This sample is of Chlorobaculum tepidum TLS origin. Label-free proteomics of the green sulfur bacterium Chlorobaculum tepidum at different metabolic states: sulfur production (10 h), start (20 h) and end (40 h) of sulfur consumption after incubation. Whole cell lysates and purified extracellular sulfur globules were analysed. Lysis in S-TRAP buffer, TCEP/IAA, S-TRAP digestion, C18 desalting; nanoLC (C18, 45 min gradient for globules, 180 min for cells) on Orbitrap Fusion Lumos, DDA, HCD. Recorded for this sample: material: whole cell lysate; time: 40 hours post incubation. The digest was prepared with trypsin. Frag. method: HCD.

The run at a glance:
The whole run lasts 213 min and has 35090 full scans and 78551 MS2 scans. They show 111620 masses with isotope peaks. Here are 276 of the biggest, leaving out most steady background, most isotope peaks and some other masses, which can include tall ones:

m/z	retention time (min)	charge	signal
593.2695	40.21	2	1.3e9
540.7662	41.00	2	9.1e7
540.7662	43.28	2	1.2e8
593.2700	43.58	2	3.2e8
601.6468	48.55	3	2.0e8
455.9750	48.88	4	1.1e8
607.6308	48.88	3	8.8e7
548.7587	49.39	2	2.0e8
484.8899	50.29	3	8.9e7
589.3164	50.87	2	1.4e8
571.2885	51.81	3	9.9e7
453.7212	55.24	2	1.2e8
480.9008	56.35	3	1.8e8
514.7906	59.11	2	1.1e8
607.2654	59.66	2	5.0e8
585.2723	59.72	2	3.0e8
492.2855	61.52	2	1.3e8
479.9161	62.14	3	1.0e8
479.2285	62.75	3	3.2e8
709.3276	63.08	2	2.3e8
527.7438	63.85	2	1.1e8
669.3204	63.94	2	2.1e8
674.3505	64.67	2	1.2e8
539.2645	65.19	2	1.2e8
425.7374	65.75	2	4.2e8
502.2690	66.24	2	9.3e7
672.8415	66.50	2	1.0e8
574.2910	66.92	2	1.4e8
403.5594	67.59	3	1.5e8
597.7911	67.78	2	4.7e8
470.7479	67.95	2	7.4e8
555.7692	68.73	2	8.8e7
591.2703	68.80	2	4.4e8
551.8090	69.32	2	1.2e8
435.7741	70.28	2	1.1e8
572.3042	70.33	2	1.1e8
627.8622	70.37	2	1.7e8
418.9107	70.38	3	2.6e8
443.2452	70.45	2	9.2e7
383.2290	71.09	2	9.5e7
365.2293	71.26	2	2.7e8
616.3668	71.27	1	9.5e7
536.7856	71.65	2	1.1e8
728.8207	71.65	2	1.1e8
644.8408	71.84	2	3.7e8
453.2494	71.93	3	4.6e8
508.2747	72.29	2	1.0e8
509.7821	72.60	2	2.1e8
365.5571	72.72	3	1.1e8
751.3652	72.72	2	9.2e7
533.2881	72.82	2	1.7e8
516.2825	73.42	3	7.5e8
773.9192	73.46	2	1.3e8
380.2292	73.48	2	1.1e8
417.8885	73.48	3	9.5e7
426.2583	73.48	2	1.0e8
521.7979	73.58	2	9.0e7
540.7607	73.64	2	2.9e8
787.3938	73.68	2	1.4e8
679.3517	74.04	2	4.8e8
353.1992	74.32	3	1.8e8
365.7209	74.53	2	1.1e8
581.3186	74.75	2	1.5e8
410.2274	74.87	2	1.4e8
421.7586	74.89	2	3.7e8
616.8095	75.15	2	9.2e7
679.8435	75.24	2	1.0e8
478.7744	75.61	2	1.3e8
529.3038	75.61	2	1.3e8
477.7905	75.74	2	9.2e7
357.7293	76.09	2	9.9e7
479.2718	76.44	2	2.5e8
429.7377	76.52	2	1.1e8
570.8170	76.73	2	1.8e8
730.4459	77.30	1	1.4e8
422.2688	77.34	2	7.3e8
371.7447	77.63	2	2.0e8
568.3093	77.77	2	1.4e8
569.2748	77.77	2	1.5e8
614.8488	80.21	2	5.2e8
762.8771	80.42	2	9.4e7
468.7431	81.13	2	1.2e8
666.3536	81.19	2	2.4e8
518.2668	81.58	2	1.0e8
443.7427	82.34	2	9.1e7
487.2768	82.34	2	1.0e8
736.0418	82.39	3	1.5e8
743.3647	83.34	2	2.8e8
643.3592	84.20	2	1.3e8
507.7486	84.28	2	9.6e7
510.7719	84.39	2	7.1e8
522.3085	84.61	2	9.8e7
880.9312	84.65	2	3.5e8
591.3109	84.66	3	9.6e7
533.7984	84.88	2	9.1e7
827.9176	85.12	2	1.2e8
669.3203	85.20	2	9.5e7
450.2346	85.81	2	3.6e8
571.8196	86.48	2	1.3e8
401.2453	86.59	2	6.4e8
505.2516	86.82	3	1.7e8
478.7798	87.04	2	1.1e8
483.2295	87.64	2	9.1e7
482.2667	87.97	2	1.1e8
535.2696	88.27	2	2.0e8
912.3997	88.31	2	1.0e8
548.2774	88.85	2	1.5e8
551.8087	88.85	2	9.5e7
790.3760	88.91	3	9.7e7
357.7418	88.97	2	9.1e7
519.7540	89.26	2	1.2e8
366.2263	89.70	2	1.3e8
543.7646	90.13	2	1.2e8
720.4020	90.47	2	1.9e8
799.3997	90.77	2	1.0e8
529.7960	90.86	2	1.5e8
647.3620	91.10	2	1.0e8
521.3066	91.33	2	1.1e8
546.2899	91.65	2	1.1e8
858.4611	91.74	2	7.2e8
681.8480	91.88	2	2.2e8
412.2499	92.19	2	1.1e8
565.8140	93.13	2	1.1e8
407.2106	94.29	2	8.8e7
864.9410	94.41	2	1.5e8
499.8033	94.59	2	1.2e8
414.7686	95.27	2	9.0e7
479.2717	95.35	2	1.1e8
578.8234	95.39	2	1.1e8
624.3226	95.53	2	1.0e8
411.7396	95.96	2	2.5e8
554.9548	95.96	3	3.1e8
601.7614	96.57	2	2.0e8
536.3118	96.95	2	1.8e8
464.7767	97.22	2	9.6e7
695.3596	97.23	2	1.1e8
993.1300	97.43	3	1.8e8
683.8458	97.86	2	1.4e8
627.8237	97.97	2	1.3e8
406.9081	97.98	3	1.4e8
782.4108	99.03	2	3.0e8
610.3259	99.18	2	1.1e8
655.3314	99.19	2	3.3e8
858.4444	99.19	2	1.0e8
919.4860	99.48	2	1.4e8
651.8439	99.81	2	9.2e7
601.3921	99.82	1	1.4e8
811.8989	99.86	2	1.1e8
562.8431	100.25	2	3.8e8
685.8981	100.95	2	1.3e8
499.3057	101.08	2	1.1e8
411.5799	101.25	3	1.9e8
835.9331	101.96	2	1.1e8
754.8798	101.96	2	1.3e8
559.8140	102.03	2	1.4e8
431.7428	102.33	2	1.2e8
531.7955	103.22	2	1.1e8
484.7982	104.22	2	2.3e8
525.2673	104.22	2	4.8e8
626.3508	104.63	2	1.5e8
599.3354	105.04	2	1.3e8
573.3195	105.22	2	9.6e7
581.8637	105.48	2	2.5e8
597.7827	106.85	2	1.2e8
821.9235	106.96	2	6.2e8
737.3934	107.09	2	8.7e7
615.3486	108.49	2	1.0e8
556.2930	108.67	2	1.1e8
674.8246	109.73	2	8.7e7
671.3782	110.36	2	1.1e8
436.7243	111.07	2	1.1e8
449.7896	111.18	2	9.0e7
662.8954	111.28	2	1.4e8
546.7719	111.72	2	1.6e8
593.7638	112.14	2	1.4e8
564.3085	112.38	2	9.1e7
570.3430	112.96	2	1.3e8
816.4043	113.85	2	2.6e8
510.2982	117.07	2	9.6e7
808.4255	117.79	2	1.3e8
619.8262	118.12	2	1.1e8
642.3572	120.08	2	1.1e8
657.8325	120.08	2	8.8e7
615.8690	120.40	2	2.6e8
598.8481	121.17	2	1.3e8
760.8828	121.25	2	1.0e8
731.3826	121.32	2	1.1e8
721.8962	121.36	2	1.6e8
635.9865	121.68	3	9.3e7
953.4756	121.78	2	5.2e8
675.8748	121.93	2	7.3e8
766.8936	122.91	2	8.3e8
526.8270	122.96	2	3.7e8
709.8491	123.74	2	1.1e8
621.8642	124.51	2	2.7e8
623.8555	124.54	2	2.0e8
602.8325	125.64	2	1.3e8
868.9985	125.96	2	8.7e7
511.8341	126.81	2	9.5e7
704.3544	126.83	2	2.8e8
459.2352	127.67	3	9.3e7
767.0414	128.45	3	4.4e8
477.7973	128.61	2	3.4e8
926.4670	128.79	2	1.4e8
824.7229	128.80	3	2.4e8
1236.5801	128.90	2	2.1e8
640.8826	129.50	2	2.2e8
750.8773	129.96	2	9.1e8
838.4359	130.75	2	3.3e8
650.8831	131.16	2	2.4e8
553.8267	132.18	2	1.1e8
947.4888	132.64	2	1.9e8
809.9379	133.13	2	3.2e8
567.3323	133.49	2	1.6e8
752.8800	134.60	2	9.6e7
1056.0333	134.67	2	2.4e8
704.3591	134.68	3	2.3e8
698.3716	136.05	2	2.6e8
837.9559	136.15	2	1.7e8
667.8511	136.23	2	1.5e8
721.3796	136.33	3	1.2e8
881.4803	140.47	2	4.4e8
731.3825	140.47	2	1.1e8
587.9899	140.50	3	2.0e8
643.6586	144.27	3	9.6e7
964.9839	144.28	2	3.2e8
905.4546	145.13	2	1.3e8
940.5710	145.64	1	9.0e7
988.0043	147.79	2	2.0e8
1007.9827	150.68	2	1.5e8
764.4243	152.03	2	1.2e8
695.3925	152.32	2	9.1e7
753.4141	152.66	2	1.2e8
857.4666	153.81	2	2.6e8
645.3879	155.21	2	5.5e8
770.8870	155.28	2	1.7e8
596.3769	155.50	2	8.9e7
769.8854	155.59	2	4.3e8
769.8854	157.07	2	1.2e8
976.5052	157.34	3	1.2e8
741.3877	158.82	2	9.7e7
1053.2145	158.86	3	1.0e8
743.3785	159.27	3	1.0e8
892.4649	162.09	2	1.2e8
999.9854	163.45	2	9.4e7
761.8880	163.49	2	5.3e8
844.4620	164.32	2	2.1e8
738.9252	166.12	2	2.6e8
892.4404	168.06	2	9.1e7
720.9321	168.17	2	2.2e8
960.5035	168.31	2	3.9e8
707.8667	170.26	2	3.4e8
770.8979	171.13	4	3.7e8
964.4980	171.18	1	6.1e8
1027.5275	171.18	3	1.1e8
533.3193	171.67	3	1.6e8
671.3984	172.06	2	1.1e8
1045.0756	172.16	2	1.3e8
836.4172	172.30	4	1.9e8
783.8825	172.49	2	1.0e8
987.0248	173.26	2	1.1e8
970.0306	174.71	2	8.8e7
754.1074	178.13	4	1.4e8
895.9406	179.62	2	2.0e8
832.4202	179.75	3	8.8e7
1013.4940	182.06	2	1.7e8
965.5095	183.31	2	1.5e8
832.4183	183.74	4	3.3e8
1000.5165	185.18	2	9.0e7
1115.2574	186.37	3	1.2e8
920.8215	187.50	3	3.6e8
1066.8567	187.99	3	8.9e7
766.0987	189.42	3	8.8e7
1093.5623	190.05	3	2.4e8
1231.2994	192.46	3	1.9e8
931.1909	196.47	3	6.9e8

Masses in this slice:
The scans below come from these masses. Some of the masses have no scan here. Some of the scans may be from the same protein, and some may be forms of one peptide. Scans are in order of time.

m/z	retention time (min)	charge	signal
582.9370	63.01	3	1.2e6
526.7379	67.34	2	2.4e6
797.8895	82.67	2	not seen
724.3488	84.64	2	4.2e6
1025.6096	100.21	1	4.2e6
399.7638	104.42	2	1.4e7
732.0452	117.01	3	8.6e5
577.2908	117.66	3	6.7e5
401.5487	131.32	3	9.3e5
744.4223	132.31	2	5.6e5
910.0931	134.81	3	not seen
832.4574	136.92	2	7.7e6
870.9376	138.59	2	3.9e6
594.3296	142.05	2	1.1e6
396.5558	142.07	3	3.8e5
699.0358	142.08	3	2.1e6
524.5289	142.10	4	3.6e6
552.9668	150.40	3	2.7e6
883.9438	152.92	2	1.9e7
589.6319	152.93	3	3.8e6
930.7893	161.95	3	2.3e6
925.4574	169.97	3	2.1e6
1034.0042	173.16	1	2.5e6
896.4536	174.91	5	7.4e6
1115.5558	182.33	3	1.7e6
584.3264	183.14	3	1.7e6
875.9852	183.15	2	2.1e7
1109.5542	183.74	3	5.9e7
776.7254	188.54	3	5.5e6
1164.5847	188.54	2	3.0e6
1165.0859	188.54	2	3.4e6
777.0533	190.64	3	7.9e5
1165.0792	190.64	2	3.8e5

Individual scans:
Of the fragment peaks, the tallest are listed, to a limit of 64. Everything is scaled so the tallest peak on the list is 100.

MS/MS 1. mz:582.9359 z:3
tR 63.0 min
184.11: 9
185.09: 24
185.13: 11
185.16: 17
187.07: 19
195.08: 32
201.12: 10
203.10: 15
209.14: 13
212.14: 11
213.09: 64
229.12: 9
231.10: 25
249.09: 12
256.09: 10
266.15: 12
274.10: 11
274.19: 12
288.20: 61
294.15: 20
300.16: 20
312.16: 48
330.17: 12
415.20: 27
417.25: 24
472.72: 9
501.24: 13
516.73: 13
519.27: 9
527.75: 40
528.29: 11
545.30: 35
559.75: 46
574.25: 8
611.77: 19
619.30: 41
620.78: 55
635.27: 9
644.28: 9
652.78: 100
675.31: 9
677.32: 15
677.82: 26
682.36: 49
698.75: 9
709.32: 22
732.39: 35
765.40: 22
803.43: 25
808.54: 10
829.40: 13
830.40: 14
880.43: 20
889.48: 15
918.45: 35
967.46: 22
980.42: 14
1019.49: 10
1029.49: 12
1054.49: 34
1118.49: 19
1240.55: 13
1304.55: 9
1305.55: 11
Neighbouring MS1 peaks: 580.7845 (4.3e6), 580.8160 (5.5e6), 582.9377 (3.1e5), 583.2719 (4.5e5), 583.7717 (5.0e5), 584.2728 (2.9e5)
Peak assignments: 288.20 = y2, 417.25 = y3, 545.30 = y4, 682.36 = y5, 829.40 = y6, 472.72 = y7²⁺, 1118.49 = y9, 559.75 = y9²⁺, 1304.55 = y11, 652.78 = y11²⁺, 709.32 = y12²⁺, 231.10 = b2, 330.17 = b3, 765.40 = y6-CH4SO, 880.43 = y7-CH4SO, 967.46 = y8-CH4SO, 1054.49 = y9-CH4SO, 527.75 = y9-CH4SO²⁺, 1240.55 = y11-CH4SO, 620.78 = y11-CH4SO²⁺, 677.32 = y12-CH4SO²⁺, 213.09 = b2-H2O, 312.16 = b3-H2O, 203.10 = a2, 187.07 = GE internal, 201.12 = TV internal, 256.09 = GES-H2O internal, 274.10 = GES internal, 300.16 = LGE internal, 1305.55 = y11+i
Assignment: ETVLGESSDM[Oxidation]HQEIR
Posterior probability: 0.99
Probably co-isolated: M[Oxidation]TDALSEEVR, 2+, precursor 583.77. Ions: 249.09 = b2, 274.19 = y2, 619.30 = y5, 635.27 = b6, 732.39 = y6, 803.43 = y7, 918.45 = y8

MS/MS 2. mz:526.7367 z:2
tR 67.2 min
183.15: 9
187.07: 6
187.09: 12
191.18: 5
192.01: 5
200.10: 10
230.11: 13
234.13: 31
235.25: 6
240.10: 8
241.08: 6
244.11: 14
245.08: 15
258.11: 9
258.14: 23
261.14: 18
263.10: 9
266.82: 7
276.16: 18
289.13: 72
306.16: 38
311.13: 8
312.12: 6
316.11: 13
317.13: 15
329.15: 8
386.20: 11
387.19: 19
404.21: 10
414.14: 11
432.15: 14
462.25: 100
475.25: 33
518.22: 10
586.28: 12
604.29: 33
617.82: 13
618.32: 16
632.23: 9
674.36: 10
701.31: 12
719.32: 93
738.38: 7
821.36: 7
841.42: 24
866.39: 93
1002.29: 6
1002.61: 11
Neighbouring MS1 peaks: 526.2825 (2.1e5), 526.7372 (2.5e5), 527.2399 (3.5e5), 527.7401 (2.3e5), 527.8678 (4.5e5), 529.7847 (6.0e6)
Peak assignments: 276.16 = y2, 404.21 = y3, 475.25 = y4, 604.29 = y5, 719.32 = y6, 866.39 = y7, 258.14 = y2-H2O, 386.20 = y3-H2O, 387.19 = y3-NH3, 586.28 = y5-H2O, 701.31 = y6-H2O, 306.16 = a2, 518.22 = precursor-NH3²⁺, 200.10 = AQ internal, 230.11 = QE-CO internal, 240.10 = QE-H2O internal, 245.08 = DE internal, 258.11 = QE internal, 263.10 = FD internal, 311.13 = EAQ-H2O internal, 316.11 = DEA internal, 329.15 = EAQ internal
Assignment: WFDEAQEK
Posterior probability: 0.99

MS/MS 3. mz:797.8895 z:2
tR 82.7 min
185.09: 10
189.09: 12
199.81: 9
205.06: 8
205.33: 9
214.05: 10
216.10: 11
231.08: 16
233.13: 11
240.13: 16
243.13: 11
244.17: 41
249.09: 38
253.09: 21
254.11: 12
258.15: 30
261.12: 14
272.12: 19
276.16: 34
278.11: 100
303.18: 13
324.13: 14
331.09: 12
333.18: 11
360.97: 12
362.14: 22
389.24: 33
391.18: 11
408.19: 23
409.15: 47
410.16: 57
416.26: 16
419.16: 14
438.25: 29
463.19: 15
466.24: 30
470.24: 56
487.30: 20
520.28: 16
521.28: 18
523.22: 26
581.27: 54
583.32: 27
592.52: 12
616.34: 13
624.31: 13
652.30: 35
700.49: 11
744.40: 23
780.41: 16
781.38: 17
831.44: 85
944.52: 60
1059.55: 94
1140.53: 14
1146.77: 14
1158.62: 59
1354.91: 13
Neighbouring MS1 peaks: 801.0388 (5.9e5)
Peak assignments: 303.18 = y2, 416.26 = y3, 487.30 = y4, 616.34 = y5, 744.40 = y6, 831.44 = y7, 944.52 = y8, 1059.55 = y9, 1158.62 = y10, 189.09 = b2, 272.12 = b3-H2O, 419.16 = b4-H2O, 362.14 = M[Oxidation]VD internal, 463.19 = TM[Oxidation]VD internal
Assignment: STTM[Oxidation]VDISQEALQR
Posterior probability: 0.99

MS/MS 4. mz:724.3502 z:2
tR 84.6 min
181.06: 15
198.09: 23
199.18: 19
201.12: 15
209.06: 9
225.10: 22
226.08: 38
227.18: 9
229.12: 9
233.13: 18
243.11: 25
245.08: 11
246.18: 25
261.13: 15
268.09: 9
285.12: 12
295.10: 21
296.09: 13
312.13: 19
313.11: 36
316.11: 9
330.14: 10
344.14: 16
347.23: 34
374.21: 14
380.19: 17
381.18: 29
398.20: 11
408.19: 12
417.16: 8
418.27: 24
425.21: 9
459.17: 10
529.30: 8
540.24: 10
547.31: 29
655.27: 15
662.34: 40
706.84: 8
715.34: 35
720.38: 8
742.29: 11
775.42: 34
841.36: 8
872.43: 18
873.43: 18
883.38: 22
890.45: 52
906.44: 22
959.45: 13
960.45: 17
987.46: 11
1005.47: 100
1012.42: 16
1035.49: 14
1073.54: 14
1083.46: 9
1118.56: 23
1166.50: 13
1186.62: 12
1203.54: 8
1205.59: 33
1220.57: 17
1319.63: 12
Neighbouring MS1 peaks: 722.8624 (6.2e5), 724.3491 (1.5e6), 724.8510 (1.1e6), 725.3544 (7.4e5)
Peak assignments: 246.18 = y2, 347.23 = y3, 418.27 = y4, 547.31 = y5, 662.34 = y6, 775.42 = y7, 890.45 = y8, 1005.47 = y9, 1118.56 = y10, 1205.59 = y11, 1319.63 = y12, 243.11 = b2, 330.14 = b3, 529.30 = y5-H2O, 873.43 = y8-NH3, 987.46 = y9-H2O, 225.10 = b2-H2O, 226.08 = b2-NH3, 312.13 = b3-H2O, 313.11 = b3-NH3, 425.21 = b4-H2O, 540.24 = b5-H2O, 655.27 = b6-H2O, 883.38 = b8-H2O, 1012.42 = b9-H2O, 1083.46 = b10-H2O, 715.34 = precursor-H2O²⁺, 201.12 = SL internal, 229.12 = LD internal, 245.08 = DE internal, 316.11 = DEA internal, 344.14 = LDD internal, 417.16 = DEAT internal, 459.17 = DDLD internal
Assignment: QNSLDDLDEATVK
Posterior probability: 0.99

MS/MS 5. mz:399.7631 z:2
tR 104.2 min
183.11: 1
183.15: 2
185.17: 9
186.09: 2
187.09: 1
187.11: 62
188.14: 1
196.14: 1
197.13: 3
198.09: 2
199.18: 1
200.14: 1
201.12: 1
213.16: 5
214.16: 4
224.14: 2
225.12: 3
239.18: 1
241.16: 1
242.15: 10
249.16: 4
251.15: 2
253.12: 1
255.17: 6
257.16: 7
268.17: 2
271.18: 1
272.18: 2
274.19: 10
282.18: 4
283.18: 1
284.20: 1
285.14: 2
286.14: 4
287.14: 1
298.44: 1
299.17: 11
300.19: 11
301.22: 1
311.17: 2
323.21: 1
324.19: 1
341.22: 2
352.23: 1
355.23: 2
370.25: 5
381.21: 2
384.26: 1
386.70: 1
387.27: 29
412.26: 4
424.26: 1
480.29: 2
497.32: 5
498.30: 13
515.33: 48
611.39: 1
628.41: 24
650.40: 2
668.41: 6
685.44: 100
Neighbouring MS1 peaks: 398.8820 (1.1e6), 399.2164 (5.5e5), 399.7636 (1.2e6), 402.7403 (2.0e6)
Peak assignments: 274.19 = y2, 387.27 = y3, 515.33 = y4, 628.41 = y5, 685.44 = y6, 284.20 = b3, 412.26 = b4, 257.16 = y2-NH3, 370.25 = y3-NH3, 497.32 = y4-H2O, 498.30 = y4-NH3, 611.39 = y5-NH3, 668.41 = y6-NH3, 384.26 = a4, 185.17 = LV-CO internal, 213.16 = LV internal, 214.16 = LQ-CO internal, 242.15 = LQ internal, 299.17 = GLQ internal, 341.22 = QLV internal, 355.23 = LQL internal
Assignment: LGLQLVR
Posterior probability: 0.99

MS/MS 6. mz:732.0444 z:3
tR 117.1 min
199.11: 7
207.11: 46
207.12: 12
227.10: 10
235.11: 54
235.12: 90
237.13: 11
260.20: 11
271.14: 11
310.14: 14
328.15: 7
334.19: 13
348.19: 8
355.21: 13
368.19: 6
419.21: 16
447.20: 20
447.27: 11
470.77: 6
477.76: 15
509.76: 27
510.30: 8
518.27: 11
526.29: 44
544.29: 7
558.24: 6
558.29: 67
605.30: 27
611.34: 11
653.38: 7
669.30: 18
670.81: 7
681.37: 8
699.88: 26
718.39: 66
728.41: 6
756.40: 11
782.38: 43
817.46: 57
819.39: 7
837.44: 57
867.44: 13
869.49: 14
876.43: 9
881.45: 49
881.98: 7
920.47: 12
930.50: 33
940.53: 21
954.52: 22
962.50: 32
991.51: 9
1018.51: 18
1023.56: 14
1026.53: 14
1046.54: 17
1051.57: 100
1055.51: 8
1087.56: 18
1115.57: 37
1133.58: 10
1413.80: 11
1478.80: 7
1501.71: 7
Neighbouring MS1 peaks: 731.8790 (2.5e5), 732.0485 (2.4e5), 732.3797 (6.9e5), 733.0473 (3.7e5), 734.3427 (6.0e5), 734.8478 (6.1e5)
Peak assignments: 260.20 = y2, 510.30 = y4, 611.34 = y5, 837.44 = y7, 1055.51 = y9, 962.50 = y17²⁺, 271.14 = b3, 368.19 = b4, 1026.53 = b10, 920.47 = y8-CH4SO, 991.51 = y9-CH4SO, 1413.80 = y13-CH4SO, 930.50 = y17-CH4SO²⁺
Assignment: AAQPPDHPVLLAM[Oxidation]PETSYLK
Posterior probability: 0.90

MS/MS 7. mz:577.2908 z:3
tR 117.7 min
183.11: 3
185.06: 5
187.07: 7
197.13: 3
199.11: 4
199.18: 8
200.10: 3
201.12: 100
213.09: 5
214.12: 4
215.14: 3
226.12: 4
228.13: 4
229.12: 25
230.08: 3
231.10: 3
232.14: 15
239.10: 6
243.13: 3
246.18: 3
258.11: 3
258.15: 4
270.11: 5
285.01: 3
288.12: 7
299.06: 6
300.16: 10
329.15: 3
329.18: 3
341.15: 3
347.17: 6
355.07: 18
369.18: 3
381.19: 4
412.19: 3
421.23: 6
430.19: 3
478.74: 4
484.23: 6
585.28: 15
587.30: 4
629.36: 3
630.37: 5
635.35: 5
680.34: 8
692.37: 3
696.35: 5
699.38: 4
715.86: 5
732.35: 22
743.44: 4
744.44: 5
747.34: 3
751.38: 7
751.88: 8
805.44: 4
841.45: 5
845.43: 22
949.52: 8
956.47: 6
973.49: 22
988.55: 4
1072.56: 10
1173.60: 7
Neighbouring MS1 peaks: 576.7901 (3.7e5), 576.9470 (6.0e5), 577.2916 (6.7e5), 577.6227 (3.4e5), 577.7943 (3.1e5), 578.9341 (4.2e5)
Peak assignments: 232.14 = y2, 347.17 = y3, 484.23 = y4, 585.28 = y5, 732.35 = y6, 845.43 = y7, 973.49 = y8, 1072.56 = y9, 1173.60 = y10, 587.30 = y10²⁺, 680.34 = y12²⁺, 715.86 = y13²⁺, 751.38 = y14²⁺, 229.12 = b2, 300.16 = b3, 956.47 = y8-NH3, 478.74 = y8-NH3²⁺, 201.12 = a2, 187.07 = GE internal, 200.10 = AAG internal, 213.09 = ET-H2O internal, 228.13 = VQ internal, 231.10 = ET internal, 258.11 = AGE internal, 270.11 = GET-H2O internal, 288.12 = GET internal, 329.15 = AAGE internal, 329.18 = TVQ internal, 751.88 = y14²⁺+i
Assignment: DIAAGETVQLFTHDGR
Posterior probability: 0.99

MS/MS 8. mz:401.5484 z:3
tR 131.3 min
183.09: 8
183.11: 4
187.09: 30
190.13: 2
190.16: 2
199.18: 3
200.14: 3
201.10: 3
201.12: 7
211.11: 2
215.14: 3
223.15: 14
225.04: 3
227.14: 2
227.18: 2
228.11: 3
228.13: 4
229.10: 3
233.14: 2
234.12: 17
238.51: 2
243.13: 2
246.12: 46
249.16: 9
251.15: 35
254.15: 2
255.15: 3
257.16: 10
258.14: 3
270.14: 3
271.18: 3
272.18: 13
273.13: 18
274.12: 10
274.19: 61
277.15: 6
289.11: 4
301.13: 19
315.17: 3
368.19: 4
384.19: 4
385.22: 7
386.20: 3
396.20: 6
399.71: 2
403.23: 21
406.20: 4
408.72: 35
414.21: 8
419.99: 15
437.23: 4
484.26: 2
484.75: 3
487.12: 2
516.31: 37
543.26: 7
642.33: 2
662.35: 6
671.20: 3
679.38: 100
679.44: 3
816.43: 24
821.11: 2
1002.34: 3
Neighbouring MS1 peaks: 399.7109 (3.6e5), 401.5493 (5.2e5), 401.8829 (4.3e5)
Peak assignments: 274.19 = y2, 403.23 = y3, 516.31 = y4, 679.38 = y5, 816.43 = y6, 408.72 = y6²⁺, 274.12 = b2, 257.16 = y2-NH3, 385.22 = y3-H2O, 386.20 = y3-NH3, 662.35 = y5-NH3, 399.71 = y6-H2O²⁺, 246.12 = a2, 215.14 = LE-CO internal, 223.15 = IH-CO internal, 243.13 = LE internal, 249.16 = YL-CO internal, 251.15 = IH internal, 273.13 = HY-CO internal, 277.15 = YL internal, 301.13 = HY internal, 406.20 = YLE internal, 414.21 = IHY internal, 437.23 = WIH internal, 543.26 = HYLE internal
Assignment: SWIHYLEVR
Posterior probability: 0.99

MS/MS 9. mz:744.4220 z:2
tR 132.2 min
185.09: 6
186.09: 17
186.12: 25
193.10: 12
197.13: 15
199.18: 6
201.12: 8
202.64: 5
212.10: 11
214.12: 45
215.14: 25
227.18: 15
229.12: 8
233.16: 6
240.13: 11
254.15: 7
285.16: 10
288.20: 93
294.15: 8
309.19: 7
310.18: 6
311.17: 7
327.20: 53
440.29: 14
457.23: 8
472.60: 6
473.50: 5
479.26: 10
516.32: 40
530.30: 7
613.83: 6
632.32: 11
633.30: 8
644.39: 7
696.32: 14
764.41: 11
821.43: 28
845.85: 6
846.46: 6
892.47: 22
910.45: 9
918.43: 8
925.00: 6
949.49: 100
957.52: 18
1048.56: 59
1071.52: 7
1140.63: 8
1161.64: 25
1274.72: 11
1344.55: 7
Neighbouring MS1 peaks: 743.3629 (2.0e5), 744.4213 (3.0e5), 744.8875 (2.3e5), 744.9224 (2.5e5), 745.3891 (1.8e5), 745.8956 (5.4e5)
Peak assignments: 764.41 = y8, 821.43 = y9, 892.47 = y10, 949.49 = y11, 1048.56 = y12, 1161.64 = y13, 1274.72 = y14, 214.12 = b2, 327.20 = b3, 440.29 = b4, 309.19 = b3-H2O, 310.18 = b3-NH3, 186.12 = a2, 186.09 = GAG internal, 199.18 = LL-CO internal, 227.18 = LL internal, 285.16 = VGAG internal
Assignment: NVLLVGAGGFAGSVAR
Posterior probability: 0.90

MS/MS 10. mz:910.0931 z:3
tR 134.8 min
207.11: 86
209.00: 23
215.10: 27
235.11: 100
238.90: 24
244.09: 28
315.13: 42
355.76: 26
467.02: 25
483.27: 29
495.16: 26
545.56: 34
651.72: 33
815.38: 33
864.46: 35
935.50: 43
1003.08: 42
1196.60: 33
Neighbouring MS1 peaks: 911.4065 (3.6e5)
Peak assignments: 483.27 = y5, 815.38 = y8, 235.11 = b2, 864.46 = y9-CH4SO, 935.50 = y10-CH4SO, 207.11 = a2, 244.09 = GAD internal, 315.13 = AGAD internal
Assignment: YAAGADVLDVYTNDGGFALNAM[Oxidation]HAGAK
Posterior probability: 0.60

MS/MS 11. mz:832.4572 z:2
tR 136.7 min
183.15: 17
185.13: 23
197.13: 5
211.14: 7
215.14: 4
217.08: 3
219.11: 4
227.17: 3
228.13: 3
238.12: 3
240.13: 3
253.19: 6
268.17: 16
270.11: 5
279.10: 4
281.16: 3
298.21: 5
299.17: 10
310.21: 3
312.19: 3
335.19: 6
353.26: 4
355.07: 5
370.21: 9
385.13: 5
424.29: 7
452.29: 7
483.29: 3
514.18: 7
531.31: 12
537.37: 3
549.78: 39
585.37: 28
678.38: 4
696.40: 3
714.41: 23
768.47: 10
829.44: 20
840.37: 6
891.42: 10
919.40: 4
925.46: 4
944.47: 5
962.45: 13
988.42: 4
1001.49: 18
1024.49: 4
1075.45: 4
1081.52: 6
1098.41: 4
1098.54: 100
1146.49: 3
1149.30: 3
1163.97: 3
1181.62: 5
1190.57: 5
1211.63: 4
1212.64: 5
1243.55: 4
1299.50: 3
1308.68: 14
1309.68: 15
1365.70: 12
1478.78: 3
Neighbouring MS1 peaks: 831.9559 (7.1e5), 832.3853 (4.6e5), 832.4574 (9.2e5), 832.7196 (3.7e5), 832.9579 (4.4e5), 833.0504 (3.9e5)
Peak assignments: 585.37 = y5, 714.41 = y6, 829.44 = y7, 944.47 = y8, 1001.49 = y9, 1098.54 = y10, 549.78 = y10²⁺, 1211.63 = y11, 1308.68 = y12, 1365.70 = y13, 1478.78 = y14, 185.13 = b2, 298.21 = b3, 452.29 = b5, 696.40 = y6-H2O, 1081.52 = y10-NH3, 424.29 = a5, 183.15 = PL-CO internal, 197.13 = PV internal, 211.14 = PL internal, 215.14 = LT internal, 227.17 = LL internal, 268.17 = LGP internal, 270.11 = PGD internal, 310.21 = PVL internal, 385.13 = PGDD internal, 514.18 = PGDDE internal, 1212.64 = y11+i, 1309.68 = y12+i
Assignment: ALLGPLPGDDEPVLTR with an M+1 precursor
Posterior probability: 0.90
Probably co-isolated: GGLGDGHVM[Oxidation]IALDPASSEFYDAEK, 3+, precursor 832.39. Ions: 228.13 = b3, 840.37 = b9, 988.42 = y8, 1024.49 = b11, 1075.45 = y9, 1146.49 = y10, 1243.55 = y11

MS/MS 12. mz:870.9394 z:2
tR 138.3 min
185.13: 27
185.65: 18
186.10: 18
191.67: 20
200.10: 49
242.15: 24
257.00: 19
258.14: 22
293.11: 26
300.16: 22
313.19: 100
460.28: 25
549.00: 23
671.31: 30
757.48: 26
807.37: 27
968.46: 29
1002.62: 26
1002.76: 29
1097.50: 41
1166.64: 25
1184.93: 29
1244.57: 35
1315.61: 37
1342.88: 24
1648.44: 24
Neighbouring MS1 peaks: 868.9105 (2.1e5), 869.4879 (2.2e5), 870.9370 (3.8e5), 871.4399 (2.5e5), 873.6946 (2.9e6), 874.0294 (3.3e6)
Peak assignments: 460.28 = y4, 968.46 = y8, 1097.50 = y9, 1244.57 = y10, 1315.61 = y11, 185.13 = b2, 313.19 = b3, 258.14 = y2-H2O, 200.10 = AQ internal, 242.15 = QL internal, 293.11 = YE internal
Assignment: IAQLAFESYEEALEK
Posterior probability: 0.99

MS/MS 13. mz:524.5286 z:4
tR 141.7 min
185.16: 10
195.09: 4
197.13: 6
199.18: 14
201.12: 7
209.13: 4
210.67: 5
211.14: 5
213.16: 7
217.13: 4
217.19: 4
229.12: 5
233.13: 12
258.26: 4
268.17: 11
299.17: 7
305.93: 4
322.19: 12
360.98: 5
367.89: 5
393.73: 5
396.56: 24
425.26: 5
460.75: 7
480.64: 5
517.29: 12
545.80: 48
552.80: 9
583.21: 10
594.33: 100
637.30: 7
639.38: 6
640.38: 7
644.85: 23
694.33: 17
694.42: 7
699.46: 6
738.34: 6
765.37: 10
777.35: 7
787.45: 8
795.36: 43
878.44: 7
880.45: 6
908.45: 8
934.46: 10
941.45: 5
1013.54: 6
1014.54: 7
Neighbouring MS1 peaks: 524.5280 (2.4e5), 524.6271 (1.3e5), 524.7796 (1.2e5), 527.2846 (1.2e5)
Peak assignments: 460.75 = y7²⁺, 517.29 = y8²⁺, 545.80 = y9²⁺, 594.33 = y10²⁺, 396.56 = y10³⁺, 213.16 = b2, 738.34 = b7, 795.36 = b8, 908.45 = b9, 777.35 = b8-H2O, 185.16 = a2, 880.45 = a9, 195.09 = HG internal, 201.12 = ID-CO internal, 211.14 = LP internal, 229.12 = ID internal, 268.17 = GLP internal
Assignment: LVHGESDGLPGLVIDRFDR
Posterior probability: 0.90

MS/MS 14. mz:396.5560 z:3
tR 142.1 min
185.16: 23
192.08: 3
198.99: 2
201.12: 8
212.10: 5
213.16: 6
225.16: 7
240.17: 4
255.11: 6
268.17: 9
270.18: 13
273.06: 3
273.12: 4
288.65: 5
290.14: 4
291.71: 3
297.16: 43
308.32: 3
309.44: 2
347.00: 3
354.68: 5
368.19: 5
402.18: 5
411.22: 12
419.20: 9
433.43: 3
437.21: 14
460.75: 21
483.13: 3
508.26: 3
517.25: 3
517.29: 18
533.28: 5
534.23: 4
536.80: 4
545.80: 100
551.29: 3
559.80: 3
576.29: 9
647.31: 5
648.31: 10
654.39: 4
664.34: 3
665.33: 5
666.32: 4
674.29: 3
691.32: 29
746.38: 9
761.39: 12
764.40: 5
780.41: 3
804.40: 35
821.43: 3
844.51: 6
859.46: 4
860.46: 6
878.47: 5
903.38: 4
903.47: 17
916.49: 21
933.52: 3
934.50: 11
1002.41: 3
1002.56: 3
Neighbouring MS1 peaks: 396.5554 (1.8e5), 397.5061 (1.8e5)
Relative to scan 13, this peptide measures about 907.44 Da lighter. The two peak together, so the shorter may have broken off the longer in the ion source. Shared peaks include that scan's y7²⁺, y8²⁺ and y9²⁺.
Peak assignments: 290.14 = y2, 437.21 = y3, 297.16 = y4²⁺, 354.68 = y5²⁺, 821.43 = y6, 411.22 = y6²⁺, 460.75 = y7²⁺, 517.29 = y8²⁺, 545.80 = y9²⁺, 268.17 = b3, 273.12 = y2-NH3, 419.20 = y3-H2O, 576.29 = y4-NH3, 288.65 = y4-NH3²⁺, 691.32 = y5-NH3, 804.40 = y6-NH3, 903.47 = y7-NH3, 536.80 = y9-H2O²⁺, 240.17 = a3, 185.16 = LV-CO internal, 213.16 = LV internal, 270.18 = GLV internal, 534.23 = DRFD internal
Assignment: PGLVIDRFDR
Posterior probability: 0.99

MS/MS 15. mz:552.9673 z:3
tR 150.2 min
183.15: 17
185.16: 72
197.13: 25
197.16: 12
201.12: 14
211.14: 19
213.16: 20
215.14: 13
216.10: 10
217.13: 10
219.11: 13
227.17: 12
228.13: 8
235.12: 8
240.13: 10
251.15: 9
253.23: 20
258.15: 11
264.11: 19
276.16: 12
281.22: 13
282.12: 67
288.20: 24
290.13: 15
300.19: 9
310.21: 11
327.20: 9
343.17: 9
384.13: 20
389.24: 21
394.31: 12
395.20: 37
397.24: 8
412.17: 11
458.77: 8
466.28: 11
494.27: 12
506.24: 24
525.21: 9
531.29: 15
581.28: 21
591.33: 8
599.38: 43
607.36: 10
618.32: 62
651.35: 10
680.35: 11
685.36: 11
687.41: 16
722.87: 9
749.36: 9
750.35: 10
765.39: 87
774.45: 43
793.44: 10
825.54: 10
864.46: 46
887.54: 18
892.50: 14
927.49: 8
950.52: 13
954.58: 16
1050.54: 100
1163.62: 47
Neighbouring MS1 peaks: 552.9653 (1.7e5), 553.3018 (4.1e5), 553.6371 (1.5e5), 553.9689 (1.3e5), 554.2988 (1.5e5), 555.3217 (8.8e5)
Peak assignments: 288.20 = y2, 531.29 = y4, 618.32 = y5, 765.39 = y6, 864.46 = y7, 1050.54 = y8, 1163.62 = y9, 722.87 = y12²⁺, 213.16 = b2, 300.19 = b3, 494.27 = b5, 607.36 = b6, 793.44 = b7, 892.50 = b8, 185.16 = a2, 466.28 = a5, 251.15 = HL internal, 264.11 = SGH-H2O internal, 282.12 = SGH internal, 395.20 = SGHL internal
Assignment: LVSGHLWVFSNELR
Posterior probability: 0.99

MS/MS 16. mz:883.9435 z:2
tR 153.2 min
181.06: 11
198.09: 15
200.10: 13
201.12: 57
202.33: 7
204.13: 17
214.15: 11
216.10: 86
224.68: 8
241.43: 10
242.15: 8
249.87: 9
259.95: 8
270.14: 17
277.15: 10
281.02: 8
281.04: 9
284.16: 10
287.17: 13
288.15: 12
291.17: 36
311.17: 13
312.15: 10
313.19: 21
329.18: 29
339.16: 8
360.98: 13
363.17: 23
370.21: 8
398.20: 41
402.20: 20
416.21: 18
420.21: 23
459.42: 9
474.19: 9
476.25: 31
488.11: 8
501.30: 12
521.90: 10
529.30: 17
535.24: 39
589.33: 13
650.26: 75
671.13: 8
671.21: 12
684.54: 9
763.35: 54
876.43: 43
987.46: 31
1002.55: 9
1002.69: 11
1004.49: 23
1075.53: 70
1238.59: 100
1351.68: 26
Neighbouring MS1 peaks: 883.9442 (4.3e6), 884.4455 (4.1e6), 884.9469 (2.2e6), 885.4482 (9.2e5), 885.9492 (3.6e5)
Peak assignments: 204.13 = y2, 291.17 = y3, 420.21 = y4, 535.24 = y5, 650.26 = y6, 763.35 = y7, 876.43 = y8, 1004.49 = y9, 1075.53 = y10, 1238.59 = y11, 1351.68 = y12, 201.12 = b2, 288.15 = b3, 416.21 = b4, 529.30 = b5, 402.20 = y4-H2O, 987.46 = y9-NH3, 270.14 = b3-H2O, 398.20 = b4-H2O, 501.30 = a5, 198.09 = SQ-H2O internal, 200.10 = AQ internal, 214.15 = QI-CO internal, 216.10 = SQ internal, 242.15 = QI internal, 277.15 = IY internal, 311.17 = LSQ-H2O internal, 313.19 = AQL internal, 329.18 = LSQ internal, 363.17 = YAQ internal, 476.25 = QIYA internal
Assignment: SLSQIYAQLIDDESGK
Posterior probability: 0.99

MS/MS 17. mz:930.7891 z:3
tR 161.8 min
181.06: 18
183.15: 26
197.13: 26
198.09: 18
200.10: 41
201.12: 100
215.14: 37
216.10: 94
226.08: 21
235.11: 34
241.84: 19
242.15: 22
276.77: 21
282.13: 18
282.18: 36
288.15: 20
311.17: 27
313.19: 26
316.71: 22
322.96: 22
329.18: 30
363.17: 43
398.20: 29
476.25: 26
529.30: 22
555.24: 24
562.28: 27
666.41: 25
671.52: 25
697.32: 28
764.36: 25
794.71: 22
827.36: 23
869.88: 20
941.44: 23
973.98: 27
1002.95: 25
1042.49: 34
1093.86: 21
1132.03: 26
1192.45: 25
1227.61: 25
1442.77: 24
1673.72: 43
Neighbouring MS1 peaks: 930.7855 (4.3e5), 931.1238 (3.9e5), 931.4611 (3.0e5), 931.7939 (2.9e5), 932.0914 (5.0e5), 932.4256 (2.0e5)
Against scan 16, the neutral mass is about 1023.47 Da heavier. Shared peaks include that scan's b2, b3 and b5. Moved by the same mass: that scan's y2 to 1227.61 (y12 here), y6 to 1673.72 (y16 here).
Peak assignments: 555.24 = y5, 697.32 = y7, 941.44 = y9, 1042.49 = y10, 1227.61 = y12, 1673.72 = y16, 201.12 = b2, 288.15 = b3, 529.30 = b5, 363.17 = y3-H2O, 562.28 = y6-CH4SO, 764.36 = y8-CH4SO, 398.20 = b4-H2O, 311.17 = LSQ-H2O internal, 313.19 = AQL internal, 329.18 = LSQ internal, 476.25 = QIYA internal
Assignment: SLSQIYAQLIDDESGKTLMAASSM[Oxidation]SK
Posterior probability: 0.90

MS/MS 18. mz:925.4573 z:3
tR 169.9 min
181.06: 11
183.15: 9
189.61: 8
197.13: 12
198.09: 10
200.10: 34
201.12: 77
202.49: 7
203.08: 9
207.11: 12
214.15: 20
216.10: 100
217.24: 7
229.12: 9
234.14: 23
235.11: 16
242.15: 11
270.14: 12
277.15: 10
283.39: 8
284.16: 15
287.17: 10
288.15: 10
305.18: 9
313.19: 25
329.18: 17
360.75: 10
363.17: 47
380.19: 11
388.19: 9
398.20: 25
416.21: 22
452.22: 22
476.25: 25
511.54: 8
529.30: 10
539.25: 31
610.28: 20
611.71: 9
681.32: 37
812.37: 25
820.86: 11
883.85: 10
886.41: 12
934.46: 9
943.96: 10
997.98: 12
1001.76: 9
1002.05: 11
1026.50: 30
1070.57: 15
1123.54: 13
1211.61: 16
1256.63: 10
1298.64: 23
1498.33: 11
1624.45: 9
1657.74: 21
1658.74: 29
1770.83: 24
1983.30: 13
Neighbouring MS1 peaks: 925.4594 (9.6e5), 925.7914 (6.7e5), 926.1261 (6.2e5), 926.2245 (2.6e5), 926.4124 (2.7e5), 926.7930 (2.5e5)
Against scan 17, the neutral mass is about 16.00 Da lighter. Shared peaks include scan 17's b2, b3 and b5. Moved by the same mass: that scan's y5 to 539.25, y7 to 681.32, y10 to 1026.50, y12 to 1211.61, y16 to 1657.74.
Peak assignments: 234.14 = y2, 452.22 = y4, 539.25 = y5, 610.28 = y6, 681.32 = y7, 812.37 = y8, 1026.50 = y10, 1211.61 = y12, 1298.64 = y13, 1657.74 = y16, 1770.83 = y17, 1123.54 = y21²⁺, 201.12 = b2, 288.15 = b3, 416.21 = b4, 529.30 = b5, 820.86 = y16-NH3²⁺, 997.98 = y19-NH3²⁺, 270.14 = b3-H2O, 398.20 = b4-H2O, 198.09 = SQ-H2O internal, 200.10 = AQ internal, 203.08 = MA internal, 207.11 = YA-CO internal, 214.15 = QI-CO internal, 216.10 = SQ internal, 229.12 = ID internal, 235.11 = YA internal, 242.15 = QI internal, 277.15 = IY internal, 287.17 = GKT internal, 313.19 = AQL internal, 329.18 = LSQ internal, 363.17 = YAQ internal, 476.25 = QIYA internal, 1658.74 = y16+i
Assignment: SLSQIYAQLIDDESGKTLMAASSMSK
Posterior probability: 0.99

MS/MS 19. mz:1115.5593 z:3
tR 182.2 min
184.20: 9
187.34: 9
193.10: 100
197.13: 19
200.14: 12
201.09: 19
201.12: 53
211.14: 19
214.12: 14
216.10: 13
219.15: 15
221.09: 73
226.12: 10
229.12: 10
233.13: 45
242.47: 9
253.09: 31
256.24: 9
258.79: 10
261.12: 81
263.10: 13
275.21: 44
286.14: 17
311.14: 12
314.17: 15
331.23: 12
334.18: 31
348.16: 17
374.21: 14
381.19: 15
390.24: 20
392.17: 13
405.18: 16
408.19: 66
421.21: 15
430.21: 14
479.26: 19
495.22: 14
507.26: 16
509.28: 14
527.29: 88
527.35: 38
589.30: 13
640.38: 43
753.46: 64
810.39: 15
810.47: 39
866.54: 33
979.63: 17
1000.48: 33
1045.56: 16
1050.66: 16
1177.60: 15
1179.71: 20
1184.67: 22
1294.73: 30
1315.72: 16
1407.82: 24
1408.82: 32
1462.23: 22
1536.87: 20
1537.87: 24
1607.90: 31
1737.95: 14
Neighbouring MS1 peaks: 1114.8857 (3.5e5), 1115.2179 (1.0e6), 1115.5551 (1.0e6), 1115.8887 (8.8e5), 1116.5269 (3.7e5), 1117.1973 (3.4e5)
Peak assignments: -
Assignment: not identified

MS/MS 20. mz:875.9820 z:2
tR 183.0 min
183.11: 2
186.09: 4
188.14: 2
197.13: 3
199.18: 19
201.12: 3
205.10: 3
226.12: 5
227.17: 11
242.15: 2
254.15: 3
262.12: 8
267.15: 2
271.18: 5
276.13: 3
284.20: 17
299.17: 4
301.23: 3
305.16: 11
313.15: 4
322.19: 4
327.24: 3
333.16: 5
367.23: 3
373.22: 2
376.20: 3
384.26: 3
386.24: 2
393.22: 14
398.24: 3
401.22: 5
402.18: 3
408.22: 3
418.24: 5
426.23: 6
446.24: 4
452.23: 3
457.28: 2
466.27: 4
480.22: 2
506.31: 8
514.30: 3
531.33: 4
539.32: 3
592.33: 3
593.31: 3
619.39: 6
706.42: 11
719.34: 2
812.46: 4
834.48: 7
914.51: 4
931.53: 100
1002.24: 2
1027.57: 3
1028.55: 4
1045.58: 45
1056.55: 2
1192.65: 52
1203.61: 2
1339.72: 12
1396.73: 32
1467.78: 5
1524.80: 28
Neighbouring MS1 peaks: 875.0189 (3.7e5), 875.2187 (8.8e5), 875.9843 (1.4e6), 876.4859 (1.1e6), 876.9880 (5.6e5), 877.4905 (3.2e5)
Peak assignments: 322.19 = y2, 393.22 = y3, 506.31 = y4, 619.39 = y5, 706.42 = y6, 834.48 = y7, 931.53 = y8, 466.27 = y8²⁺, 1045.58 = y9, 1192.65 = y10, 1339.72 = y11, 1396.73 = y12, 1467.78 = y13, 1524.80 = y14, 227.17 = b2, 284.20 = b3, 305.16 = y2-NH3, 376.20 = y3-NH3, 914.51 = y8-NH3, 1027.57 = y9-H2O, 1028.55 = y9-NH3, 199.18 = a2, 183.11 = SL-H2O internal, 186.09 = GAG internal, 201.12 = SL internal, 205.10 = GF internal, 226.12 = PQ internal, 242.15 = LGA internal, 262.12 = FN internal, 276.13 = AGF internal, 299.17 = LGAG internal, 313.15 = PQS internal, 333.16 = GAGF internal, 426.23 = PQSL internal, 539.32 = PQSLI internal
Assignment: LLGAGFFNPQSLIAFR
Posterior probability: 0.99

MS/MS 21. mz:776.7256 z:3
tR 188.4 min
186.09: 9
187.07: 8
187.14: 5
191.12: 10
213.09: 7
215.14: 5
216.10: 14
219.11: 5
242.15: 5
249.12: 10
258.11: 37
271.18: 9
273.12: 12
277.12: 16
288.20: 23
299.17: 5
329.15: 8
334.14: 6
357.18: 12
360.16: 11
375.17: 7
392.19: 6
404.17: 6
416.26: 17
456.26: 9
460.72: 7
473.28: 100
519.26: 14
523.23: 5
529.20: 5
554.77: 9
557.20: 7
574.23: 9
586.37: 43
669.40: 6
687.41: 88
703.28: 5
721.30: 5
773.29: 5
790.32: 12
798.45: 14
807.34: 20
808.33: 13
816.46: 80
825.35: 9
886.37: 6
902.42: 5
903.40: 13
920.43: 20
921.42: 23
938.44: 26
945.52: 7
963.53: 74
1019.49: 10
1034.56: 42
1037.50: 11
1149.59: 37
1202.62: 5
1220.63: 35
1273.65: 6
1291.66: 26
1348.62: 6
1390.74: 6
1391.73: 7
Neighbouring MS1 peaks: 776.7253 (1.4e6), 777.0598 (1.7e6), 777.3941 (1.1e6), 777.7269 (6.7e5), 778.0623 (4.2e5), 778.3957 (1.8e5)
Peak assignments: 288.20 = y2, 416.26 = y3, 473.28 = y4, 586.37 = y5, 687.41 = y6, 816.46 = y7, 963.53 = y8, 1034.56 = y9, 1149.59 = y10, 1220.63 = y11, 1291.66 = y12, 1390.74 = y13, 216.10 = b2, 273.12 = b3, 825.35 = b8, 938.44 = b9, 1037.50 = b10, 271.18 = y2-NH3, 456.26 = y4-NH3, 669.40 = y6-H2O, 798.45 = y7-H2O, 945.52 = y8-H2O, 1202.62 = y11-H2O, 1273.65 = y12-H2O, 574.23 = b6-NH3, 721.30 = b7-NH3, 807.34 = b8-H2O, 920.43 = b9-H2O, 921.42 = b9-NH3, 1019.49 = b10-H2O, 1348.62 = b14-NH3, 186.09 = GQ internal, 187.07 = AD internal, 187.14 = TL-CO internal, 191.12 = AF-CO internal, 215.14 = TL internal, 219.11 = AF internal, 242.15 = QL internal, 249.12 = FE-CO internal, 258.11 = AAD internal, 277.12 = FE internal, 299.17 = LGQ internal, 329.15 = AADA internal, 334.14 = DAF internal, 357.18 = VAAD internal, 1391.73 = y13+i
Assignment: TNGFGNFSIVAADAFETLGQLR
Posterior probability: 0.99

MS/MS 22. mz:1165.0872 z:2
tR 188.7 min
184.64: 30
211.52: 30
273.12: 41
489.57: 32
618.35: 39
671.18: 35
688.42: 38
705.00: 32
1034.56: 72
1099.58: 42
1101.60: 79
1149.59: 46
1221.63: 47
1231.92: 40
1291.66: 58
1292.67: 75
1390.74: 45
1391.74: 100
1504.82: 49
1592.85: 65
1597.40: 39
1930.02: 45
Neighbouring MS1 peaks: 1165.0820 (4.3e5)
Peak assignments: 1034.56 = y9, 1149.59 = y10, 1291.66 = y12, 1390.74 = y13, 273.12 = b3, 1292.67 = y12+i, 1391.74 = y13+i
Assignment: TNGFGNFSIVAADAFETLGQLR with an M+1 precursor
Posterior probability: 0.60

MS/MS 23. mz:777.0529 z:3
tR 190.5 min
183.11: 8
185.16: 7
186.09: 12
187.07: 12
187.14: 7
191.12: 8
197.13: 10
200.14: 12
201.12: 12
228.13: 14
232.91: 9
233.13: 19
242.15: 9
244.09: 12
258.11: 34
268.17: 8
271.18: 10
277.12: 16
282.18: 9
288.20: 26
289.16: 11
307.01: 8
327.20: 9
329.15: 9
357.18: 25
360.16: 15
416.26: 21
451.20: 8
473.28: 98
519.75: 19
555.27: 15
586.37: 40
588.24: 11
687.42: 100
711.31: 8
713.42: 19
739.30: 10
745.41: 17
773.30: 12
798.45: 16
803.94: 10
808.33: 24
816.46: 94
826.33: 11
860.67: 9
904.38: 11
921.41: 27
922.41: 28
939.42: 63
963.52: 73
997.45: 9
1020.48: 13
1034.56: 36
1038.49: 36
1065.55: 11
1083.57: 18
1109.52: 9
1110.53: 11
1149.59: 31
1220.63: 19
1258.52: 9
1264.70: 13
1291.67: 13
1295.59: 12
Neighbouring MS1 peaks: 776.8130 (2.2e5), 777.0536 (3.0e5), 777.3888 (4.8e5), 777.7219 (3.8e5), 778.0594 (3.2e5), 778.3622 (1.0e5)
Against scan 21, the neutral mass is about 0.98 Da heavier. Shared peaks include that scan's y5, y6, y7, y8, y9, y10, y11 and y12. Shifted by that mass: that scan's b8 to 826.33, b9 to 939.42, b10 to 1038.49.
Peak assignments: 288.20 = y2, 416.26 = y3, 473.28 = y4, 586.37 = y5, 687.42 = y6, 816.46 = y7, 963.52 = y8, 1034.56 = y9, 1149.59 = y10, 1220.63 = y11, 1291.67 = y12, 739.30 = b7, 826.33 = b8, 939.42 = b9, 1038.49 = b10, 1109.52 = b11, 1295.59 = b13, 271.18 = y2-NH3, 798.45 = y7-H2O, 808.33 = b8-H2O, 921.41 = b9-H2O, 1020.48 = b10-H2O, 711.31 = a7, 183.11 = SI-H2O internal, 186.09 = GQ internal, 187.07 = AD internal, 201.12 = SI internal, 242.15 = QL internal, 258.11 = AAD internal, 277.12 = FE internal, 329.15 = AADA internal, 357.18 = VAAD internal, 922.41 = b9-H2O+i, 1110.53 = b11+i
Assignment: TN[Deamidated]GFGNFSIVAADAFETLGQLR
Posterior probability: 0.90
Other candidates: TNGFGN[Deamidated]FSIVAADAFETLGQLR (confidence 0.10)
These differ only in where the modification sits.

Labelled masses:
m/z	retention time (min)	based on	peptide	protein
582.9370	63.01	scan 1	ETVLGESSDM[Oxidation]HQEIR	Uncharacterized protein (Q8KD42)
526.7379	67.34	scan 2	WFDEAQEK	thyX
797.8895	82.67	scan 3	STTM[Oxidation]VDISQEALQR	Uncharacterized protein (Q8KD42)
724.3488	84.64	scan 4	QNSLDDLDEATVK	thyX
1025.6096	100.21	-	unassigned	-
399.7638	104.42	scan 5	LGLQLVR	Uncharacterized protein (Q8KD42)
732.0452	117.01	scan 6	AAQPPDHPVLLAM[Oxidation]PETSYLK	Uncharacterized protein (Q8KD42)
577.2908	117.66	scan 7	DIAAGETVQLFTHDGR	Uncharacterized protein (Q8KD42)
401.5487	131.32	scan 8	SWIHYLEVR	thyX
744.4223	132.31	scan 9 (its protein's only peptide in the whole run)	NVLLVGAGGFAGSVAR	fluC (rests on one peptide)
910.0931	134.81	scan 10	YAAGADVLDVYTNDGGFALNAM[Oxidation]HAGAK (uncertain)	Uncharacterized protein (Q8KD42), if the peptide is right
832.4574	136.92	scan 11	ALLGPLPGDDEPVLTR with an M+1 precursor	Phosphate transport system permease protein PstA (Q8KDZ6)
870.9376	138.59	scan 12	IAQLAFESYEEALEK	thyX
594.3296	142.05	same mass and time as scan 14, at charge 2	PGLVIDRFDR	Uncharacterized protein (Q8KD42)
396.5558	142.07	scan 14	PGLVIDRFDR	Uncharacterized protein (Q8KD42)
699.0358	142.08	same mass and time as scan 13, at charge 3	LVHGESDGLPGLVIDRFDR	Uncharacterized protein (Q8KD42)
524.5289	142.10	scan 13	LVHGESDGLPGLVIDRFDR	Uncharacterized protein (Q8KD42)
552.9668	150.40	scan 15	LVSGHLWVFSNELR	Uncharacterized protein (Q8KD42)
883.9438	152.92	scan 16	SLSQIYAQLIDDESGK	rplR
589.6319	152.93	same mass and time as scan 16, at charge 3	SLSQIYAQLIDDESGK	rplR
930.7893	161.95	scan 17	SLSQIYAQLIDDESGKTLMAASSM[Oxidation]SK	rplR
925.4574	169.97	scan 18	SLSQIYAQLIDDESGKTLMAASSMSK	rplR
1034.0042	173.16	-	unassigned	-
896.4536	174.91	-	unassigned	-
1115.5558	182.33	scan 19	unassigned	-
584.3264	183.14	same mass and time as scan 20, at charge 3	LLGAGFFNPQSLIAFR	Uncharacterized protein (Q8KD42)
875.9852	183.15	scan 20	LLGAGFFNPQSLIAFR	Uncharacterized protein (Q8KD42)
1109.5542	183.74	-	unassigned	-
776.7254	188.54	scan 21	TNGFGNFSIVAADAFETLGQLR	Uncharacterized protein (Q8KD42)
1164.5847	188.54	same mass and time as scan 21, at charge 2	TNGFGNFSIVAADAFETLGQLR	Uncharacterized protein (Q8KD42)
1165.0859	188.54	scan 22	TNGFGNFSIVAADAFETLGQLR with an M+1 precursor (uncertain)	Uncharacterized protein (Q8KD42), if the peptide is right
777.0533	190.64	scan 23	TN[Deamidated]GFGNFSIVAADAFETLGQLR (site uncertain)	Uncharacterized protein (Q8KD42)
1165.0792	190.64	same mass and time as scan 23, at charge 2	TN[Deamidated]GFGNFSIVAADAFETLGQLR (site uncertain)	Uncharacterized protein (Q8KD42)

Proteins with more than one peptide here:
- Scans 1, 3, 5, 6, 7, 13, 14, 15, 20, 21 and 23: 10 peptides of Uncharacterized protein (CT1213, Q8KD42). These scans cover residues 14-27, 32-63, 102-120, 170-184, 243-256, 263-284, 320-326 and 366-385 of its 394 residues. Scans 10 and 22 may belong here too.
- Scans 2, 4, 8 and 12: 4 peptides of FAD-dependent thymidylate synthase (thyX, Q8KC72). These scans cover residues 112-147 and 174-182 of its 219 residues.
- Scans 16, 17 and 18: 2 peptides of Large ribosomal subunit protein uL18 (rplR, Q8KAI7). These scans cover residues 35-60 of its 119 residues.